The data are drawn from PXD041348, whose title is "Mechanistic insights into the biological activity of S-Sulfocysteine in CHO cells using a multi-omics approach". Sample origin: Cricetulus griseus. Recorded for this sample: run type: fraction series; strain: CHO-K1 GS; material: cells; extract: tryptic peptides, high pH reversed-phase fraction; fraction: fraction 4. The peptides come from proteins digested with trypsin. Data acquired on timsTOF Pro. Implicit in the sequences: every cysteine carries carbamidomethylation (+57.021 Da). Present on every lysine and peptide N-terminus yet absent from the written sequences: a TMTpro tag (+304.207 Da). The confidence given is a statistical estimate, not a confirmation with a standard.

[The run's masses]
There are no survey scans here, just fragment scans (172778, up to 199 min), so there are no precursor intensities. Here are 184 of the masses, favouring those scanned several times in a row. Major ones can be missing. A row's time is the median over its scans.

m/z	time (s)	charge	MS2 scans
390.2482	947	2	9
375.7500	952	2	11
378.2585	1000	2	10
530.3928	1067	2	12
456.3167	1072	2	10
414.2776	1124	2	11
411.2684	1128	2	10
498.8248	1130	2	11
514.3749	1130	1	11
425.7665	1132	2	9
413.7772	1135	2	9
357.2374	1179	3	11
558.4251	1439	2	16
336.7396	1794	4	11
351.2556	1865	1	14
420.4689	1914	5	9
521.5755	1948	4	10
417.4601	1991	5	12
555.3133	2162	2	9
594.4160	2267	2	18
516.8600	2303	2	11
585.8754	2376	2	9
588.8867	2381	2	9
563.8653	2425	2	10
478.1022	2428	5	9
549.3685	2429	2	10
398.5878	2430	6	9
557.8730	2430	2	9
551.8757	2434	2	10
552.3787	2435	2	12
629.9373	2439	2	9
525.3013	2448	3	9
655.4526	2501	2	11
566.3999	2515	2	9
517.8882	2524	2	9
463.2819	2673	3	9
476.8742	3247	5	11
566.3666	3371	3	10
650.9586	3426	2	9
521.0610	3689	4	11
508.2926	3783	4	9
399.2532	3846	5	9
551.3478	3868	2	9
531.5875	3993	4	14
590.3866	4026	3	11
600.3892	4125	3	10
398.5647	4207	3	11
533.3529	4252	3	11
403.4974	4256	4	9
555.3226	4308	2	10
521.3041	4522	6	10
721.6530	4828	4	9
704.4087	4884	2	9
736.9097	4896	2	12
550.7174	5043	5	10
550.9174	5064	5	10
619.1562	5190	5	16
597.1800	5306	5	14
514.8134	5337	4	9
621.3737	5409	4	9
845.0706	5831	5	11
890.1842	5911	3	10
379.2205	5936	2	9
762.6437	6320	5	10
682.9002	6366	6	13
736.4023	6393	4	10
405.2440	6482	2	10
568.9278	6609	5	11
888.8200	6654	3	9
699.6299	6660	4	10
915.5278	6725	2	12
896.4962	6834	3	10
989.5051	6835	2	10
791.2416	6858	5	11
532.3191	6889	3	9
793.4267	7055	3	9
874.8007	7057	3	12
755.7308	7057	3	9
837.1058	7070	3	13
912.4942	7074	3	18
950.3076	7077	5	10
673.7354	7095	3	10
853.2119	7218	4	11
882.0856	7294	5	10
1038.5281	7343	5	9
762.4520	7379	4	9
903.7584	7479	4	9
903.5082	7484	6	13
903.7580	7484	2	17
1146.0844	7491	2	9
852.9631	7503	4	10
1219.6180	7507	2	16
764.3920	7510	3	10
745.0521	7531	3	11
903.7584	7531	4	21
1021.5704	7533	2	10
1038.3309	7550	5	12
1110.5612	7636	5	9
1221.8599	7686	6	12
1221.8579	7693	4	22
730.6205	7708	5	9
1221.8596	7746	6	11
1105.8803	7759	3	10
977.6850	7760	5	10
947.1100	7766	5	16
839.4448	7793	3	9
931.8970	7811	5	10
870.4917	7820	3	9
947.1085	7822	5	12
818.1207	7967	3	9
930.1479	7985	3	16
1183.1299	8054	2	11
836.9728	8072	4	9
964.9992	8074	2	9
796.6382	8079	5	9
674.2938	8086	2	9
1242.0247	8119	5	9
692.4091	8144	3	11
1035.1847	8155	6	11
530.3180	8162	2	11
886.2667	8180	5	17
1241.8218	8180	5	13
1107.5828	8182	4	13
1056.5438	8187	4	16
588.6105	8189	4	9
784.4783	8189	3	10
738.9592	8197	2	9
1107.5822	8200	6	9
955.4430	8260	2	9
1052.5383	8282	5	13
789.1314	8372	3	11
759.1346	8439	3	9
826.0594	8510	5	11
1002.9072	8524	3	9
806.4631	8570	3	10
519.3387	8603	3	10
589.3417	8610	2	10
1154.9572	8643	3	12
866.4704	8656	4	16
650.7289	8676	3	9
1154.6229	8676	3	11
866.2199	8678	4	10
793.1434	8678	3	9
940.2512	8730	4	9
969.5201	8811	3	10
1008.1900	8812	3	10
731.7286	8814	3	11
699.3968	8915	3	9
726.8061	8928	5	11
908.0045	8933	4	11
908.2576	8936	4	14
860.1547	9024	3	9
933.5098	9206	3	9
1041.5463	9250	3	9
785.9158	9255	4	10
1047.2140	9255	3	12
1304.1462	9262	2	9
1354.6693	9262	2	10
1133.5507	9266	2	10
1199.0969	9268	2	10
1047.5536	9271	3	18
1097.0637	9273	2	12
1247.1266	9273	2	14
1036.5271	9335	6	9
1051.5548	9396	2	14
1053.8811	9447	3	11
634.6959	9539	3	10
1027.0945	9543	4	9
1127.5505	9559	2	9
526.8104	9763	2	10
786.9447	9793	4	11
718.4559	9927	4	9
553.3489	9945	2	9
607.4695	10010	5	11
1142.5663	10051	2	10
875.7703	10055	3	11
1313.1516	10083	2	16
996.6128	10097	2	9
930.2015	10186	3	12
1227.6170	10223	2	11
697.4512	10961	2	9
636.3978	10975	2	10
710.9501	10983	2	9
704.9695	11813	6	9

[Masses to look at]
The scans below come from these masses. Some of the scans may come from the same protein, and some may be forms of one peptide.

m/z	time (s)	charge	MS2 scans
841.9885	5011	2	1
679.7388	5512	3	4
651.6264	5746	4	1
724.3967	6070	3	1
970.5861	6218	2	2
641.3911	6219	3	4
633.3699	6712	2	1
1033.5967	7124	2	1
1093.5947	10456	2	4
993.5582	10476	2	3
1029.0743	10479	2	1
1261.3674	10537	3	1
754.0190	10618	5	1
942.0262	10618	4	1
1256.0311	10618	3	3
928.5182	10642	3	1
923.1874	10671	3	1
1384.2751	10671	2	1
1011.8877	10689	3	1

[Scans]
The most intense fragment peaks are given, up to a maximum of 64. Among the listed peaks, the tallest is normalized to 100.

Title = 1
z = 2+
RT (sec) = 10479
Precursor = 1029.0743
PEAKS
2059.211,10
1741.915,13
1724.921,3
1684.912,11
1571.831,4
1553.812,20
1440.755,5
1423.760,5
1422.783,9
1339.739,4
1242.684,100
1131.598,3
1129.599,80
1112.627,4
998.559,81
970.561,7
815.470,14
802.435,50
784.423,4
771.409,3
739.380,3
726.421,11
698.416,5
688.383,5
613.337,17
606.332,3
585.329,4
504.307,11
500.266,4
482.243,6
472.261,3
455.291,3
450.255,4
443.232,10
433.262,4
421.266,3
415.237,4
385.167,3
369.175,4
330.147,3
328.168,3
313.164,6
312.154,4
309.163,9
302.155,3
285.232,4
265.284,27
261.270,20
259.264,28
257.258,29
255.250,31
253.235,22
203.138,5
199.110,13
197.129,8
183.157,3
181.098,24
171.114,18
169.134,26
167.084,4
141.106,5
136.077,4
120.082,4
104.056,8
Proposed peptide: AQPSNPVMLPTMIGLLA (confidence 99%)
From: D-3-phosphoglycerate dehydrogenase (Phgdh, G3HP75)
What each peak is:
y2: 203.14
y8: 815.47
y15: 1553.81
b2: 504.31
b4: 688.38
b5: 802.44
b7: 998.56
b8: 1129.60
b9: 1242.68
b10: 1339.74
b12: 1571.83
b13: 1684.91
b14: 1741.92
b5-H2O: 784.42
b11-H2O: 1422.78
b11-NH3: 1423.76
b14-NH3: 1724.92
a7: 970.56
int(PV-CO): 169.13
int(IG): 171.11
int(PV): 197.13
int(MIG): 302.16
int(PVM): 328.17
int(PTM): 330.15
int(MIGL): 415.24
int(MLPT): 443.23
int(PTMIGL): 613.34

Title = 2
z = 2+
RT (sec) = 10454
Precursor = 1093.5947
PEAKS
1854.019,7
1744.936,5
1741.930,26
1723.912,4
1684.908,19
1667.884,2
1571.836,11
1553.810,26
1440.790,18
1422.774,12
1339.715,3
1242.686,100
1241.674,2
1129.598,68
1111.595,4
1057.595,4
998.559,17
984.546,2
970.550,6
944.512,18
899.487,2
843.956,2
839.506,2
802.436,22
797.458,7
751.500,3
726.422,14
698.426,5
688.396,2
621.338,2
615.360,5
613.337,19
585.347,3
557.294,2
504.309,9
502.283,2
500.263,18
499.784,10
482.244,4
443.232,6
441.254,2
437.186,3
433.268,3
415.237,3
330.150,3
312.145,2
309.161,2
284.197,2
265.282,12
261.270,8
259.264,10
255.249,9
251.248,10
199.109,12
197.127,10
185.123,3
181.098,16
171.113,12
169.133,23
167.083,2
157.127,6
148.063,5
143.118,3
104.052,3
Relative to scan 1, this peptide measures about 129.04 Da heavier. Shared peaks include that scan's b4, b5, b7, b8, b9, b12, b13 and b14. Shifted by that mass: scan 1's y8 to 944.51 (y9 here).
Proposed peptide: AQPSNPVMLPTMIGLLAE (confidence 98%)
From: D-3-phosphoglycerate dehydrogenase (Phgdh, G3HP75)
What each peak is:
y1: 148.06
y5: 502.28
y9: 944.51
y10: 1057.60
b2: 504.31
b4: 688.40
b5: 802.44
b6: 899.49
b7: 998.56
b8: 1129.60
b9: 1242.69
b11: 1440.79
b12: 1571.84
b13: 1684.91
b14: 1741.93
b8-H2O: 1111.60
b11-H2O: 1422.77
b12-H2O: 1553.81
b13-NH3: 1667.88
b14-H2O: 1723.91
int(IG-CO): 143.12
int(PV-CO): 169.13
int(IG): 171.11
int(PT-H2O): 181.10
int(PV): 197.13
int(PT): 199.11
int(IGL): 284.20
int(PTM): 330.15
int(MIGL): 415.24
int(PVML): 441.25
int(MLPT): 443.23
int(PTMIGL): 613.34
M immonium: 104.05

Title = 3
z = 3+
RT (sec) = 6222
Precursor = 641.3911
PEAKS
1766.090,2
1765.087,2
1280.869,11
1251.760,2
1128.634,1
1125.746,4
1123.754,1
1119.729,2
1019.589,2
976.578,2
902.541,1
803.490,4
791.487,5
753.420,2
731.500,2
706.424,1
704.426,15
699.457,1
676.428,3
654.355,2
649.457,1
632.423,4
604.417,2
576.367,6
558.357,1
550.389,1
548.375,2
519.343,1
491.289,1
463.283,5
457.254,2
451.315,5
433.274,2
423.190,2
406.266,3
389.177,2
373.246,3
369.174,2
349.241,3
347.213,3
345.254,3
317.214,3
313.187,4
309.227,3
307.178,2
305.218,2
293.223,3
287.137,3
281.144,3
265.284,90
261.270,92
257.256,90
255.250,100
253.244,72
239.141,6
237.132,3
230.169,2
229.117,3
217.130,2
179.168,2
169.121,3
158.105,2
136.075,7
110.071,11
Proposed peptide: GTIQVVTQGTS(-h2o)LK (confidence 25%) or GTIQVVTQGT(-h2o)SLK (confidence 10%)
The site of the modification is ambiguous.
From: D-3-phosphoglycerate dehydrogenase (Phgdh, G3HP75), if the peptide is right
What each peak is, assuming the first:
y1: 451.32
y3^2: 317.21
y5: 791.49
b2: 463.28
b3: 576.37
b4: 704.43
b5: 803.49
y6-NH3: 902.54
b3-H2O: 558.36
a3: 548.38
a4: 676.43

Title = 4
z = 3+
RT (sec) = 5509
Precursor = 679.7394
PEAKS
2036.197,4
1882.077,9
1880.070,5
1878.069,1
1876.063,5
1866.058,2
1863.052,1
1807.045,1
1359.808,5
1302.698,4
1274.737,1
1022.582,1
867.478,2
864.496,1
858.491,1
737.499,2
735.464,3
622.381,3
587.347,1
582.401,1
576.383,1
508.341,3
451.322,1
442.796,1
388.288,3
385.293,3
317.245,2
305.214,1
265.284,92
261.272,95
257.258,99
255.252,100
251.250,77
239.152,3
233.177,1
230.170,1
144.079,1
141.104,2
Proposed peptide: KFMGTELNGK (confidence 90%)
From: D-3-phosphoglycerate dehydrogenase (Phgdh, G3HP75)
What each peak is:
y1: 451.32
y2: 508.34
y3: 622.38
y4: 735.46
y5: 864.50
y7: 1022.58
b2^2: 442.80
b5^2: 587.35
whole tag: 305.21

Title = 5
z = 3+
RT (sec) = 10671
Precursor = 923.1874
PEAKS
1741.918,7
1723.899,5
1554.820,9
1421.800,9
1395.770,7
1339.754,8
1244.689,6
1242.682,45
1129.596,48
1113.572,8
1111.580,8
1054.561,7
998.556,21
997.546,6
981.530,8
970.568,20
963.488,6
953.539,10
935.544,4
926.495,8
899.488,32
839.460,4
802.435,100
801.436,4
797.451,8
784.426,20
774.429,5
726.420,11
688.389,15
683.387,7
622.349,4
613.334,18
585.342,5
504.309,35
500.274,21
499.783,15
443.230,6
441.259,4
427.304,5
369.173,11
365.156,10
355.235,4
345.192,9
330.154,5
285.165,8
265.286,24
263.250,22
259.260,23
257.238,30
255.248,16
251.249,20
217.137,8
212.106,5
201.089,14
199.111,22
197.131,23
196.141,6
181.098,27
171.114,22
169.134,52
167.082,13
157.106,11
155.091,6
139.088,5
Compared with scan 2, the neutral mass is about 581.37 Da heavier. The peaks in common include scan 2's b2, b4, b5, b6, b7, b8, b9 and b14.
Proposed peptide: AQPSNPVMLPTMIGLLAEAGVQLL (confidence 90%)
From: D-3-phosphoglycerate dehydrogenase (Phgdh, G3HP75)
What each peak is:
b2: 504.31
b4: 688.39
b5: 802.44
b6: 899.49
b7: 998.56
b8: 1129.60
b9: 1242.68
b14: 1741.92
y3-H2O: 355.24
b5-H2O: 784.43
b7-NH3: 981.53
b8-H2O: 1111.58
b14-H2O: 1723.90
a7: 970.57
int(MLPT): 443.23
int(PTMIGL): 613.33

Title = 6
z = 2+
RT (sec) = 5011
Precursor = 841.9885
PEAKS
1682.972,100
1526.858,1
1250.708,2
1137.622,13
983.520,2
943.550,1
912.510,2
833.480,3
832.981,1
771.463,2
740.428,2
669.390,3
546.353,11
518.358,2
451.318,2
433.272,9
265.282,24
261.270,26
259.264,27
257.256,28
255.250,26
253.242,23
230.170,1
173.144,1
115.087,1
Proposed peptide: QIPQATASMK (confidence 99%)
From: D-3-phosphoglycerate dehydrogenase (Phgdh, G3HP75)
What each peak is:
y1: 451.32
y3: 669.39
y4: 740.43
y6: 912.51
y8: 1137.62
y9: 1250.71
b1: 433.27
b2: 546.35
b4: 771.46
b6: 943.55
a2: 518.36
parent-H2O^2: 832.98
parent-NH3^2: 833.48
parent: 1682.97

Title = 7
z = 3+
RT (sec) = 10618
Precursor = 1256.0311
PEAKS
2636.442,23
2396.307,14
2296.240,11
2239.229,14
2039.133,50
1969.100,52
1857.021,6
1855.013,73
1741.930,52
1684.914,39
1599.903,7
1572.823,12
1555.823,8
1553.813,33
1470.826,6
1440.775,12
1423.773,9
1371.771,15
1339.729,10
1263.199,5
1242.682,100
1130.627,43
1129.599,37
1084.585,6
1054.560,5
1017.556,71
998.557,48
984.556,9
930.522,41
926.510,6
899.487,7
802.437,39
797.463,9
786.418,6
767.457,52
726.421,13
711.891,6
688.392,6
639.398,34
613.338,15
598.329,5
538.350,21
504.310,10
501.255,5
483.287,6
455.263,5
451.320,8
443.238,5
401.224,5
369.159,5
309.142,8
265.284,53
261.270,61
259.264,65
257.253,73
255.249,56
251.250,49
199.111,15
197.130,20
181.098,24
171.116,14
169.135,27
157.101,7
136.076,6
Against scan 5, the neutral mass is about 998.53 Da heavier. Recurring here: that scan's b2, b4, b5, b6, b7, b8, b9 and b14.
Proposed peptide: AQPSNPVMLPTMIGLLAEAGVQLLSYQTSK (confidence 99%)
From: D-3-phosphoglycerate dehydrogenase (Phgdh, G3HP75)
What each peak is:
y1: 451.32
y2: 538.35
y3: 639.40
y4: 767.46
y5: 930.52
y6: 1017.56
y7: 1130.63
y9: 1371.77
b2: 504.31
b4: 688.39
b5: 802.44
b6: 899.49
b7: 998.56
b8: 1129.60
b9: 1242.68
b10: 1339.73
b11: 1440.78
b13: 1684.91
b14: 1741.93
b15: 1855.01
b17: 2039.13
b19: 2239.23
b20: 2296.24
b23: 2636.44
b12-H2O: 1553.81
int(PV-CO): 169.14
int(PV): 197.13
int(PTMIGL): 613.34
Y immonium: 136.08

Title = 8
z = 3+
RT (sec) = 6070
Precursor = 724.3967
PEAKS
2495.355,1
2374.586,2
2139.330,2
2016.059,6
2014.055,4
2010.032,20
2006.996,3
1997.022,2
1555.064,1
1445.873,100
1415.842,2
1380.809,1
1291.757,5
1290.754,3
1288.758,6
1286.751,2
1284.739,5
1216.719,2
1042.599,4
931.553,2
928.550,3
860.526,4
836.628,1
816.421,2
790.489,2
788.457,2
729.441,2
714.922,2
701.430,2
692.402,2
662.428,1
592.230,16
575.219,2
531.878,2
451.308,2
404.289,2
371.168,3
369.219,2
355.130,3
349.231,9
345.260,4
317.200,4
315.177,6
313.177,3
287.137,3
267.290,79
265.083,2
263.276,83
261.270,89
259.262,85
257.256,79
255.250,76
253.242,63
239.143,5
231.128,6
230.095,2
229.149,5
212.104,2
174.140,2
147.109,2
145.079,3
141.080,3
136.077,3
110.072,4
Proposed peptide: KVLISDSLDPCCR (confidence 60%)
From: D-3-phosphoglycerate dehydrogenase (Phgdh, G3HP75), if the peptide is right
What each peak is:
y4: 592.23
b4^2: 531.88
b9^2: 790.49

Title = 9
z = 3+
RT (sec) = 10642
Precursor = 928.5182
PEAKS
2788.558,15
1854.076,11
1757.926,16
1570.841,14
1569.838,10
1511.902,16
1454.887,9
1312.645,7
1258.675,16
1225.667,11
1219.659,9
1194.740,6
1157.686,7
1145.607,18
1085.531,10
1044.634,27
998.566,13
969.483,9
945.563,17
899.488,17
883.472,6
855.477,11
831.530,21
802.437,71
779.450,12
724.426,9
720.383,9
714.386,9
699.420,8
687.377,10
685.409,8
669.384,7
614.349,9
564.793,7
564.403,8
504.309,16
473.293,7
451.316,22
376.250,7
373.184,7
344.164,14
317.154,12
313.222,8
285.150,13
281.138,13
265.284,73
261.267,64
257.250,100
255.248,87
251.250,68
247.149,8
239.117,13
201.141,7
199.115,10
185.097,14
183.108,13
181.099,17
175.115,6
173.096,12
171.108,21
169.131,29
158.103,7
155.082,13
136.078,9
Against scan 5, this peptide measures about 15.99 Da heavier. Recurring here: that scan's b2, b5, b6 and b7. Moved by the same mass: scan 5's b9 to 1258.68, b14 to 1757.93.
Proposed peptide: AQPSNPVM(ox)LPTMIGLLAEAGVQLL (confidence 90%)
From: D-3-phosphoglycerate dehydrogenase (Phgdh, G3HP75)
What each peak is:
b1: 376.25
b2: 504.31
b5: 802.44
b6: 899.49
b7: 998.57
b9: 1258.68
b14: 1757.93

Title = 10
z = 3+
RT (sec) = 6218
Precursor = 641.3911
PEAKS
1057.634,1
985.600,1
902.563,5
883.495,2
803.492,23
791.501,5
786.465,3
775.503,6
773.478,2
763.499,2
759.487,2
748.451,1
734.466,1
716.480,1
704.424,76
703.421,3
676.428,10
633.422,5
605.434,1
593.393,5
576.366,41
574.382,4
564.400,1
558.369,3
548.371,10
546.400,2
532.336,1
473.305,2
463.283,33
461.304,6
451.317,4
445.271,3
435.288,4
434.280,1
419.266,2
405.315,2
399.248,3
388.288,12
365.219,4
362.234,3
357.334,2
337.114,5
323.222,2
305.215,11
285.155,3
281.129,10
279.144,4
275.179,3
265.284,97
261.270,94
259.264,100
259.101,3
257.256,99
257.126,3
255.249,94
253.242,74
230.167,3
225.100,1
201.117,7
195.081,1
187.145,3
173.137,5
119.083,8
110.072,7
Proposed peptide: GTIQVVTQGTS(-h2o)LK (confidence 75%) or GTIQVVTQGT(-h2o)SLK (confidence 15%)
The site of the modification is ambiguous.
From: D-3-phosphoglycerate dehydrogenase (Phgdh, G3HP75)
What each peak is, assuming the first:
y1: 451.32
y2: 564.40
y3: 633.42
y4: 734.47
y5: 791.50
b1: 362.23
b2: 463.28
b3: 576.37
b4: 704.42
b5: 803.49
b6: 902.56
y5-H2O: 773.48
b2-H2O: 445.27
b5-NH3: 786.47
b7-H2O: 985.60
a2: 435.29
a3: 548.37
a4: 676.43
whole tag: 305.22

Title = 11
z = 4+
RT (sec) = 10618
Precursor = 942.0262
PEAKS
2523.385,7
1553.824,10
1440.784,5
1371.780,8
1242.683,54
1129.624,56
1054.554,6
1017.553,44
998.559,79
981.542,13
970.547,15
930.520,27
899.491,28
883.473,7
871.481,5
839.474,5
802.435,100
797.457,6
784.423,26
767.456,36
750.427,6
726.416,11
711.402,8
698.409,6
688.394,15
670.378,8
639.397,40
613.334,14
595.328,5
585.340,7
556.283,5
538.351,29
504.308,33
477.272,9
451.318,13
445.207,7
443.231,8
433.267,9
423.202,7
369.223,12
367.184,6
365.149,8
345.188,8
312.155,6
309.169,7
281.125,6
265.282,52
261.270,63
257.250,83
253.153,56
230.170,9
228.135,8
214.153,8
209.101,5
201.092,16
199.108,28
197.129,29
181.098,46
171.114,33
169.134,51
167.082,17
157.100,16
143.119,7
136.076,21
Proposed peptide: unassigned

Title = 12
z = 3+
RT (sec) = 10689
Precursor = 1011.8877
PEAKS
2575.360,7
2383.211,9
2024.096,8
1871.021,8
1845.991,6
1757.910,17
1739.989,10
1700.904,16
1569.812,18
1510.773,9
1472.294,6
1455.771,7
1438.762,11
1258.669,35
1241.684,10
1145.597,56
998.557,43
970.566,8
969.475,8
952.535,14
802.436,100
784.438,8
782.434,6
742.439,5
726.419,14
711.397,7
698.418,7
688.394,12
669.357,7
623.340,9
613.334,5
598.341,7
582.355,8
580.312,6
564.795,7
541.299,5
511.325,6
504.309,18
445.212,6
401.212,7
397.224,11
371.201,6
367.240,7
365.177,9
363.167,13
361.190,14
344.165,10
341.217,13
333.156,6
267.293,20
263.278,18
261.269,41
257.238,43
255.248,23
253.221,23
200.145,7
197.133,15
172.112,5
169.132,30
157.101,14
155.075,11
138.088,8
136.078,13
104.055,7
Relative to scan 9, this peptide measures about 250.11 Da heavier. The peaks in common include that scan's b2, b5, b7, b9 and b14.
Proposed peptide: AQPSNPVM(ox)LPTMIGLLAEAGVQLLSY (confidence 90%)
From: D-3-phosphoglycerate dehydrogenase (Phgdh, G3HP75)
What each peak is:
y5: 623.34
b2: 504.31
b4: 688.39
b5: 802.44
b7: 998.56
b8: 1145.60
b9: 1258.67
b13: 1700.90
b14: 1757.91
b15: 1871.02
b11-H2O: 1438.76
b12-H2O: 1569.81
a7: 970.57
int(VQL): 341.22
int(PVM(ox)): 344.17
int(PTMIGL): 613.33
M immonium: 104.06
Y immonium: 136.08

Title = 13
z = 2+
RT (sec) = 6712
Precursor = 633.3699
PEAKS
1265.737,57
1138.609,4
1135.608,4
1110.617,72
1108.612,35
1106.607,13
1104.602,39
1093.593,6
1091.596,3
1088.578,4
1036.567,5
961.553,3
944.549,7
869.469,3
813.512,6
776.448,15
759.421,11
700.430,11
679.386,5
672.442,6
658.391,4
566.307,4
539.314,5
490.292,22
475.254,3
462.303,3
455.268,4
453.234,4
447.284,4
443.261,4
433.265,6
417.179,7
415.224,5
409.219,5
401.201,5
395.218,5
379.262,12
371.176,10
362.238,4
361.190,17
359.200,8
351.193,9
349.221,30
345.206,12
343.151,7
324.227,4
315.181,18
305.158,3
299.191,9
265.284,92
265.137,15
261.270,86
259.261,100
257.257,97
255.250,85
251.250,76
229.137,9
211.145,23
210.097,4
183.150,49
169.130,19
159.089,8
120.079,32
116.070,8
Proposed peptide: GQPLLMFR (confidence 90%)
From: D-3-phosphoglycerate dehydrogenase (Phgdh, G3HP75)
What each peak is:
y3: 453.23
y4: 566.31
y5: 679.39
y6: 776.45
b1: 362.24
b2: 490.29
b4: 700.43
b5: 813.51
b6: 944.55
y2-NH3: 305.16
y6-NH3: 759.42
a2: 462.30
parent: 1265.74
F immonium: 120.08

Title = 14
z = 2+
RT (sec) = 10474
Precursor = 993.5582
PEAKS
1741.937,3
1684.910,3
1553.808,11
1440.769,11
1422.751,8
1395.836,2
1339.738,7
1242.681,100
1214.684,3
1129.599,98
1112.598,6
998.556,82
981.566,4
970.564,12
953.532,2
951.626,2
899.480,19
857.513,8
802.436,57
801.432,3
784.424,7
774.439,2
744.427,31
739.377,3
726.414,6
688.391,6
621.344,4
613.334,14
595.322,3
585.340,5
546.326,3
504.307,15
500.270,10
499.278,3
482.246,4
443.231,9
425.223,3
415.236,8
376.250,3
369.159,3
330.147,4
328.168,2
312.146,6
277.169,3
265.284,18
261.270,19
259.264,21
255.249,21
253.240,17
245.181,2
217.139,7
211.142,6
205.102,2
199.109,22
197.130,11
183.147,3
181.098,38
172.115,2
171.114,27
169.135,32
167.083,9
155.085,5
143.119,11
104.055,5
Relative to scan 1, this peptide measures about 71.03 Da lighter. The peaks in common include scan 1's b4, b5, b7, b8, b9, b10, b13 and b14. Moved by the same mass: that scan's y8 to 744.43 (y7 here).
Proposed peptide: AQPSNPVMLPTMIGLL (confidence 99%)
From: D-3-phosphoglycerate dehydrogenase (Phgdh, G3HP75)
What each peak is:
y5: 546.33
y7: 744.43
y8: 857.51
b1: 376.25
b2: 504.31
b4: 688.39
b5: 802.44
b6: 899.48
b7: 998.56
b8: 1129.60
b9: 1242.68
b10: 1339.74
b11: 1440.77
b13: 1684.91
b14: 1741.94
y7-H2O: 726.41
b5-H2O: 784.42
b11-H2O: 1422.75
b12-H2O: 1553.81
a5: 774.44
a7: 970.56
a9: 1214.68
int(IG-CO): 143.12
int(IG): 171.11
int(PT-H2O): 181.10
int(LP-CO): 183.15
int(PT): 199.11
int(LP): 211.14
int(PVM): 328.17
int(PTM): 330.15
int(MIGL): 415.24
int(MLPT): 443.23
int(PTMIGL): 613.33
M immonium: 104.06
int(IG) M+1: 172.12

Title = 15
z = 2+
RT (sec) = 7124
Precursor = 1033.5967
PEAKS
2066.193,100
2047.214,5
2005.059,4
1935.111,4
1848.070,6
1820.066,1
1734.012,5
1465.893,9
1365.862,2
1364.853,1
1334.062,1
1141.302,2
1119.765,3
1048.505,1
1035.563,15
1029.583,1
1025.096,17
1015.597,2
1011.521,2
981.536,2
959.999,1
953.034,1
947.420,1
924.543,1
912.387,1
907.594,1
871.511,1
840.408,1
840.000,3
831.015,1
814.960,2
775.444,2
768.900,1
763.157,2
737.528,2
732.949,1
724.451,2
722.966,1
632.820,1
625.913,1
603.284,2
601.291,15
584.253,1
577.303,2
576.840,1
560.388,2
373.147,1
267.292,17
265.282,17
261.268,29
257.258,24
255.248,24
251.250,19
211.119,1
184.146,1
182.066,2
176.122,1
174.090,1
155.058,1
Proposed peptide: KGILVMNTPNGNSL (confidence 99%)
From: D-3-phosphoglycerate dehydrogenase (Phgdh, G3HP75)
What each peak is:
y6: 601.29
y9: 947.42
b1: 737.53
b5: 1119.77
b7: 1364.85
b8: 1465.89
b11: 1734.01
b12: 1848.07
b12^2: 924.54
b13: 1935.11
b8-H2O^2: 724.45
a12: 1820.07
parent-NH3^2: 1025.10
parent: 2066.19

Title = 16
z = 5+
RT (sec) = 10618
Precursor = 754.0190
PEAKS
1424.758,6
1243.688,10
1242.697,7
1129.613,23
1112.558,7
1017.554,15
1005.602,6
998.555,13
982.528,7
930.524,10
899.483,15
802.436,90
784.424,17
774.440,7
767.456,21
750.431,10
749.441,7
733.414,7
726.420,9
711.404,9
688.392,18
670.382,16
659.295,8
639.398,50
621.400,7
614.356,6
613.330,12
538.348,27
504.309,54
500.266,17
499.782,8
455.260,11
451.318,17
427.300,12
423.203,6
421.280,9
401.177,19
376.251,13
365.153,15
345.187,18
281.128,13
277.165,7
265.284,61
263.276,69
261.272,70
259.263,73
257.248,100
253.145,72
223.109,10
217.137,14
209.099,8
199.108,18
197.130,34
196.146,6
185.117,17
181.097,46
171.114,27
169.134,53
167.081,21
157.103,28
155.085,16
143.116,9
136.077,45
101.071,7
The same neutral mass as scan 7, in a different charge state and at about the same time. The peaks in common include scan 7's b6, b7, y1, y2, y3, y4, y5 and y6.
Proposed peptide: AQPSNPVMLPTMIGLLAEAGVQLLSYQTSK (confidence 90%)
From: D-3-phosphoglycerate dehydrogenase (Phgdh, G3HP75)
What each peak is:
y1: 451.32
y2: 538.35
y3: 639.40
y4: 767.46
y5: 930.52
y6: 1017.55
b1: 376.25
b2: 504.31
b4: 688.39
b5: 802.44
b6: 899.48
b7: 998.56
y4-H2O: 749.44
b4-H2O: 670.38
b5-H2O: 784.42
b8-NH3: 1112.56
a5: 774.44
Q immonium: 101.07
Y immonium: 136.08

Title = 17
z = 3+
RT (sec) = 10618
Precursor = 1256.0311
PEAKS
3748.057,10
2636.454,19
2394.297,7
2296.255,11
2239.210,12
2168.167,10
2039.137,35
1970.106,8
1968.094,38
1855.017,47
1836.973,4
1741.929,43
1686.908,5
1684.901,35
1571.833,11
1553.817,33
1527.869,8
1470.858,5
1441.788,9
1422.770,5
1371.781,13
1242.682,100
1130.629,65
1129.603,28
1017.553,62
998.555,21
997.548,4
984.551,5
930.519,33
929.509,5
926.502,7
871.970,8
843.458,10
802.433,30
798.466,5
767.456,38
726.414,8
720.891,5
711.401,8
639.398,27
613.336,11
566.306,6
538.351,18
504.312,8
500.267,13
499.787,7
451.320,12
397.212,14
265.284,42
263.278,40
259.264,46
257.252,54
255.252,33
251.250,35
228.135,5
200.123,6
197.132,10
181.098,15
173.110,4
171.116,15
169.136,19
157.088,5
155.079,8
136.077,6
Same precursor as scan 7 and at about the same time. Shared peaks include scan 7's y1, y2, y3, y4, y5, y6, y7 and y9.
Proposed peptide: AQPSNPVMLPTMIGLLAEAGVQLLSYQTSK (confidence 99%)
From: D-3-phosphoglycerate dehydrogenase (Phgdh, G3HP75)
What each peak is:
y1: 451.32
y2: 538.35
y3: 639.40
y4: 767.46
y5: 930.52
y6: 1017.55
y7: 1130.63
y9: 1371.78
y10: 1470.86
y11: 1527.87
b2: 504.31
b5: 802.43
b7: 998.56
b8: 1129.60
b9: 1242.68
b12: 1571.83
b13: 1684.90
b14: 1741.93
b15: 1855.02
b16: 1968.09
b17: 2039.14
b18: 2168.17
b19: 2239.21
b20: 2296.26
b23: 2636.45
y6-H2O^2: 500.27
y29-H2O^2: 1686.91
b11-H2O: 1422.77
b12-H2O: 1553.82
int(VQ): 228.14
int(PTMIGL): 613.34
Y immonium: 136.08

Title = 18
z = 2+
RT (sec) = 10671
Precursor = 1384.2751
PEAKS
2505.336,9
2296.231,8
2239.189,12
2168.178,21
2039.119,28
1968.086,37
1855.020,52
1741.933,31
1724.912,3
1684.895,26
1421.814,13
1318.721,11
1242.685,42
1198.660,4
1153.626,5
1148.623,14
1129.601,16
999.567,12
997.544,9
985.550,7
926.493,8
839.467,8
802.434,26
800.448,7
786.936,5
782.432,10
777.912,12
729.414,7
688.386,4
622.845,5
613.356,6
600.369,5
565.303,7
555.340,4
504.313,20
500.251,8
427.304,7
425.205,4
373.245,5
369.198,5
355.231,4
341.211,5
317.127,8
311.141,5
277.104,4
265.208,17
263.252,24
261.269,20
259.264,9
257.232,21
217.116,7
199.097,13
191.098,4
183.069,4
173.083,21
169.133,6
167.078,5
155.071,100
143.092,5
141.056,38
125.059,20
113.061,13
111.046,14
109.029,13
The same neutral mass as scan 5, at another charge and at about the same time. Shared peaks include that scan's b2, b4, b5, b8, b9 and b14.
Proposed peptide: AQPSNPVMLPTMIGLLAEAGVQLL (confidence 99%)
From: D-3-phosphoglycerate dehydrogenase (Phgdh, G3HP75)
What each peak is:
y3: 373.25
y6: 600.37
y7: 729.41
y8: 800.45
b2: 504.31
b4: 688.39
b5: 802.43
b8: 1129.60
b9: 1242.69
b13: 1684.90
b14: 1741.93
b15: 1855.02
b16: 1968.09
b17: 2039.12
b18: 2168.18
b19: 2239.19
b20: 2296.23
y3-H2O: 355.23
y8-H2O: 782.43
b14-NH3: 1724.91
b22-H2O: 2505.34
int(PTMIG): 500.25

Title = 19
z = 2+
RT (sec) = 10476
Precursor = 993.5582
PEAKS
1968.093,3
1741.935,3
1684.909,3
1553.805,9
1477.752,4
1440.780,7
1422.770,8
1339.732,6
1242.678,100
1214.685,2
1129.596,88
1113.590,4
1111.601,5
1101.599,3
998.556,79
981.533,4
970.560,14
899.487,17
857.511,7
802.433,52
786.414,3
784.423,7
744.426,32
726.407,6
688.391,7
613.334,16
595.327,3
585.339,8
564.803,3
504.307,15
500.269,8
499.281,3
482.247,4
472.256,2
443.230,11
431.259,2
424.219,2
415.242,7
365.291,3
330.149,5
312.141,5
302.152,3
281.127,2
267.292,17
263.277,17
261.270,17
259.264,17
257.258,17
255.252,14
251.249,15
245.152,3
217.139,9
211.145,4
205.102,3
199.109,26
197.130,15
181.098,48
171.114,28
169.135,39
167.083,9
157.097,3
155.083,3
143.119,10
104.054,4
The same precursor as scan 14 and at about the same time. Recurring here: scan 14's b8, b9, b10, b11, b13, b14, y7 and y8.
Proposed peptide: AQPSNPVMLPTMIGLL (confidence 99%)
From: D-3-phosphoglycerate dehydrogenase (Phgdh, G3HP75)
What each peak is:
y7: 744.43
y8: 857.51
b2: 504.31
b4: 688.39
b5: 802.43
b6: 899.49
b7: 998.56
b8: 1129.60
b9: 1242.68
b10: 1339.73
b11: 1440.78
b13: 1684.91
b14: 1741.94
b5-H2O: 784.42
b7-NH3: 981.53
b11-H2O: 1422.77
b12-H2O: 1553.81
a7: 970.56
a8: 1101.60
a9: 1214.69
int(IG-CO): 143.12
int(IG): 171.11
int(PT-H2O): 181.10
int(PT): 199.11
int(LP): 211.15
int(MIG): 302.15
int(PTM): 330.15
int(MLPT): 443.23
int(PTMIGL): 613.33
M immonium: 104.05

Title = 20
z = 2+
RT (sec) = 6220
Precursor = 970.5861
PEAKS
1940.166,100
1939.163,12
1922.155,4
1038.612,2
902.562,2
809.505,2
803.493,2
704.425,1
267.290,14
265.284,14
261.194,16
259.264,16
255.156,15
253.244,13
Proposed peptide: GTIQVVTQGTSLK (confidence 90%)
From: D-3-phosphoglycerate dehydrogenase (Phgdh, G3HP75)
What each peak is:
y5: 809.51
y7: 1038.61
b4: 704.43
b5: 803.49
b6: 902.56
parent: 1940.17

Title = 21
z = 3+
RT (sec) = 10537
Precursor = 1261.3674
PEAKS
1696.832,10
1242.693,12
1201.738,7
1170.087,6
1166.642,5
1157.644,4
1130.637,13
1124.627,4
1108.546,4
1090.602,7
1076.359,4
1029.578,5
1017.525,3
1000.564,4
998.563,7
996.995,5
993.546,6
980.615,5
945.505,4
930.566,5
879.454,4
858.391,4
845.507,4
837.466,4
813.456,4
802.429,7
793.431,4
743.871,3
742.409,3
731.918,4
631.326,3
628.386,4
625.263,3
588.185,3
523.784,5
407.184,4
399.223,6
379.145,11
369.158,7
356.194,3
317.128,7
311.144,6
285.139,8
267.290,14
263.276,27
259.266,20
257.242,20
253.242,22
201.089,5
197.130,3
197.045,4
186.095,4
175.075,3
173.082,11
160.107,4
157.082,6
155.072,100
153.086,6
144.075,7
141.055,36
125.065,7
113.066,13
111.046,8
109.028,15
Against scan 7, the neutral mass is about 16.01 Da heavier. Recurring here: that scan's b5, b7, b9 and y7.
Proposed peptide: AQPSNPVMLPTM(ox)IGLLAEAGVQLLSYQTSK (confidence 55%)
From: D-3-phosphoglycerate dehydrogenase (Phgdh, G3HP75), if the peptide is right
What each peak is:
y7: 1130.64
b5: 802.43
b7: 998.56
b9: 1242.69

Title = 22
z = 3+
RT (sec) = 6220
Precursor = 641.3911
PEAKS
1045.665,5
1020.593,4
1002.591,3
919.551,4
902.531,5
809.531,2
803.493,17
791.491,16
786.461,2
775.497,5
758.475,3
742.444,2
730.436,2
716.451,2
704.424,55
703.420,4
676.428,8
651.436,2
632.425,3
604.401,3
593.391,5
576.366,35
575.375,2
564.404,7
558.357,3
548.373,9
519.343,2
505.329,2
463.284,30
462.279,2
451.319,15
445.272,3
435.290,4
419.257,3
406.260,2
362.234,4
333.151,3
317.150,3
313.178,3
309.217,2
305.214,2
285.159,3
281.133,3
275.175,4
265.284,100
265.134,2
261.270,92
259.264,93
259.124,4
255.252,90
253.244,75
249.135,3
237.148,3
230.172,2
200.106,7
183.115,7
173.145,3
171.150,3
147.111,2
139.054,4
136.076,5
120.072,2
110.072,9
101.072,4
Relative to scan 20, the neutral mass is about 18.01 Da lighter. The peaks in common include scan 20's b4 and b5. Shifted by that mass: that scan's y5 to 791.49, y7 to 1020.59.
Proposed peptide: GTIQVVTQGT(-h2o)SLK (confidence 85%)
From: D-3-phosphoglycerate dehydrogenase (Phgdh, G3HP75)
What each peak is:
y1: 451.32
y2: 564.40
y3: 651.44
y5: 791.49
y6: 919.55
y7: 1020.59
y11^2: 730.44
b1: 362.23
b2: 463.28
b3: 576.37
b4: 704.42
b5: 803.49
y4-H2O: 716.45
y6-NH3: 902.53
y7-H2O: 1002.59
b2-H2O: 445.27
b3-H2O: 558.36
b5-NH3: 786.46
a2: 435.29
a3: 548.37
a4: 676.43
a5: 775.50
Q immonium: 101.07
whole tag: 305.21

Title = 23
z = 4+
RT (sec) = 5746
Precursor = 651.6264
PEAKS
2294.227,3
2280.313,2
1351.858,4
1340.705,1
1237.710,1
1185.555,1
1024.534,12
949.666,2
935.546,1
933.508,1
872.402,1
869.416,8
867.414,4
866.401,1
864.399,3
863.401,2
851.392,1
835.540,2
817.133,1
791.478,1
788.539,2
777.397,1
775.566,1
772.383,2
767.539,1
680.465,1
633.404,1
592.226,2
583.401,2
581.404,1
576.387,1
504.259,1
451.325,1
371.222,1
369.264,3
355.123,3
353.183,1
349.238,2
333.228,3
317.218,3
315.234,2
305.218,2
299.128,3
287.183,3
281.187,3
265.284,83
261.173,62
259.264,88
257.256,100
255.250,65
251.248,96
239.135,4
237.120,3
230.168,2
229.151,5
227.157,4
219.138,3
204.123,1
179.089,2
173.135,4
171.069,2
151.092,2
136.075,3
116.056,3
Proposed peptide: KVLISDSLDPCCRK (confidence 90%)
From: D-3-phosphoglycerate dehydrogenase (Phgdh, G3HP75)
What each peak is:
y1: 451.33
y5: 1024.53
b1^2: 369.26
b3: 949.67
b7: 1351.86
y5-NH3^2: 504.26
whole tag: 305.22

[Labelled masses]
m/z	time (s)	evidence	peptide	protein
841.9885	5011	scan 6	QIPQATASMK	Phgdh
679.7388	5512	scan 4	KFMGTELNGK	Phgdh
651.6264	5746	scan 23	KVLISDSLDPCCRK	Phgdh
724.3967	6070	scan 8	KVLISDSLDPCCR (uncertain)	Phgdh, if the peptide is right
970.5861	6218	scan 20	GTIQVVTQGTSLK	Phgdh
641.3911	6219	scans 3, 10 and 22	GTIQVVTQGT(-h2o)SLK	Phgdh
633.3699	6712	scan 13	GQPLLMFR	Phgdh
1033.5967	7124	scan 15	KGILVMNTPNGNSL	Phgdh
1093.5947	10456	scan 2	AQPSNPVMLPTMIGLLAE	Phgdh
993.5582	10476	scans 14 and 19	AQPSNPVMLPTMIGLL	Phgdh
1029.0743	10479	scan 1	AQPSNPVMLPTMIGLLA	Phgdh
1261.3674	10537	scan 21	AQPSNPVMLPTM(ox)IGLLAEAGVQLLSYQTSK (uncertain)	Phgdh, if the peptide is right
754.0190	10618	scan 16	AQPSNPVMLPTMIGLLAEAGVQLLSYQTSK	Phgdh
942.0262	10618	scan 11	unknown	-
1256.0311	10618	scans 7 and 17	AQPSNPVMLPTMIGLLAEAGVQLLSYQTSK	Phgdh
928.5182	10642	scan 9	AQPSNPVM(ox)LPTMIGLLAEAGVQLL	Phgdh
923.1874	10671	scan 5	AQPSNPVMLPTMIGLLAEAGVQLL	Phgdh
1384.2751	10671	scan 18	AQPSNPVMLPTMIGLLAEAGVQLL	Phgdh
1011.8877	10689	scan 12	AQPSNPVM(ox)LPTMIGLLAEAGVQLLSY	Phgdh

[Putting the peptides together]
- Scans 1, 2, 4, 5, 6, 7, 9, 10, 12, 13, 14, 15, 16, 17, 18, 19, 20, 22 and 23: 12 peptides of D-3-phosphoglycerate dehydrogenase (Phgdh, G3HP75). These scans cover residues 8-21, 91-104, 120-129, 137-146, 352-364 and 462-499 of its 533 residues. Scans 3, 8 and 21 may belong here too.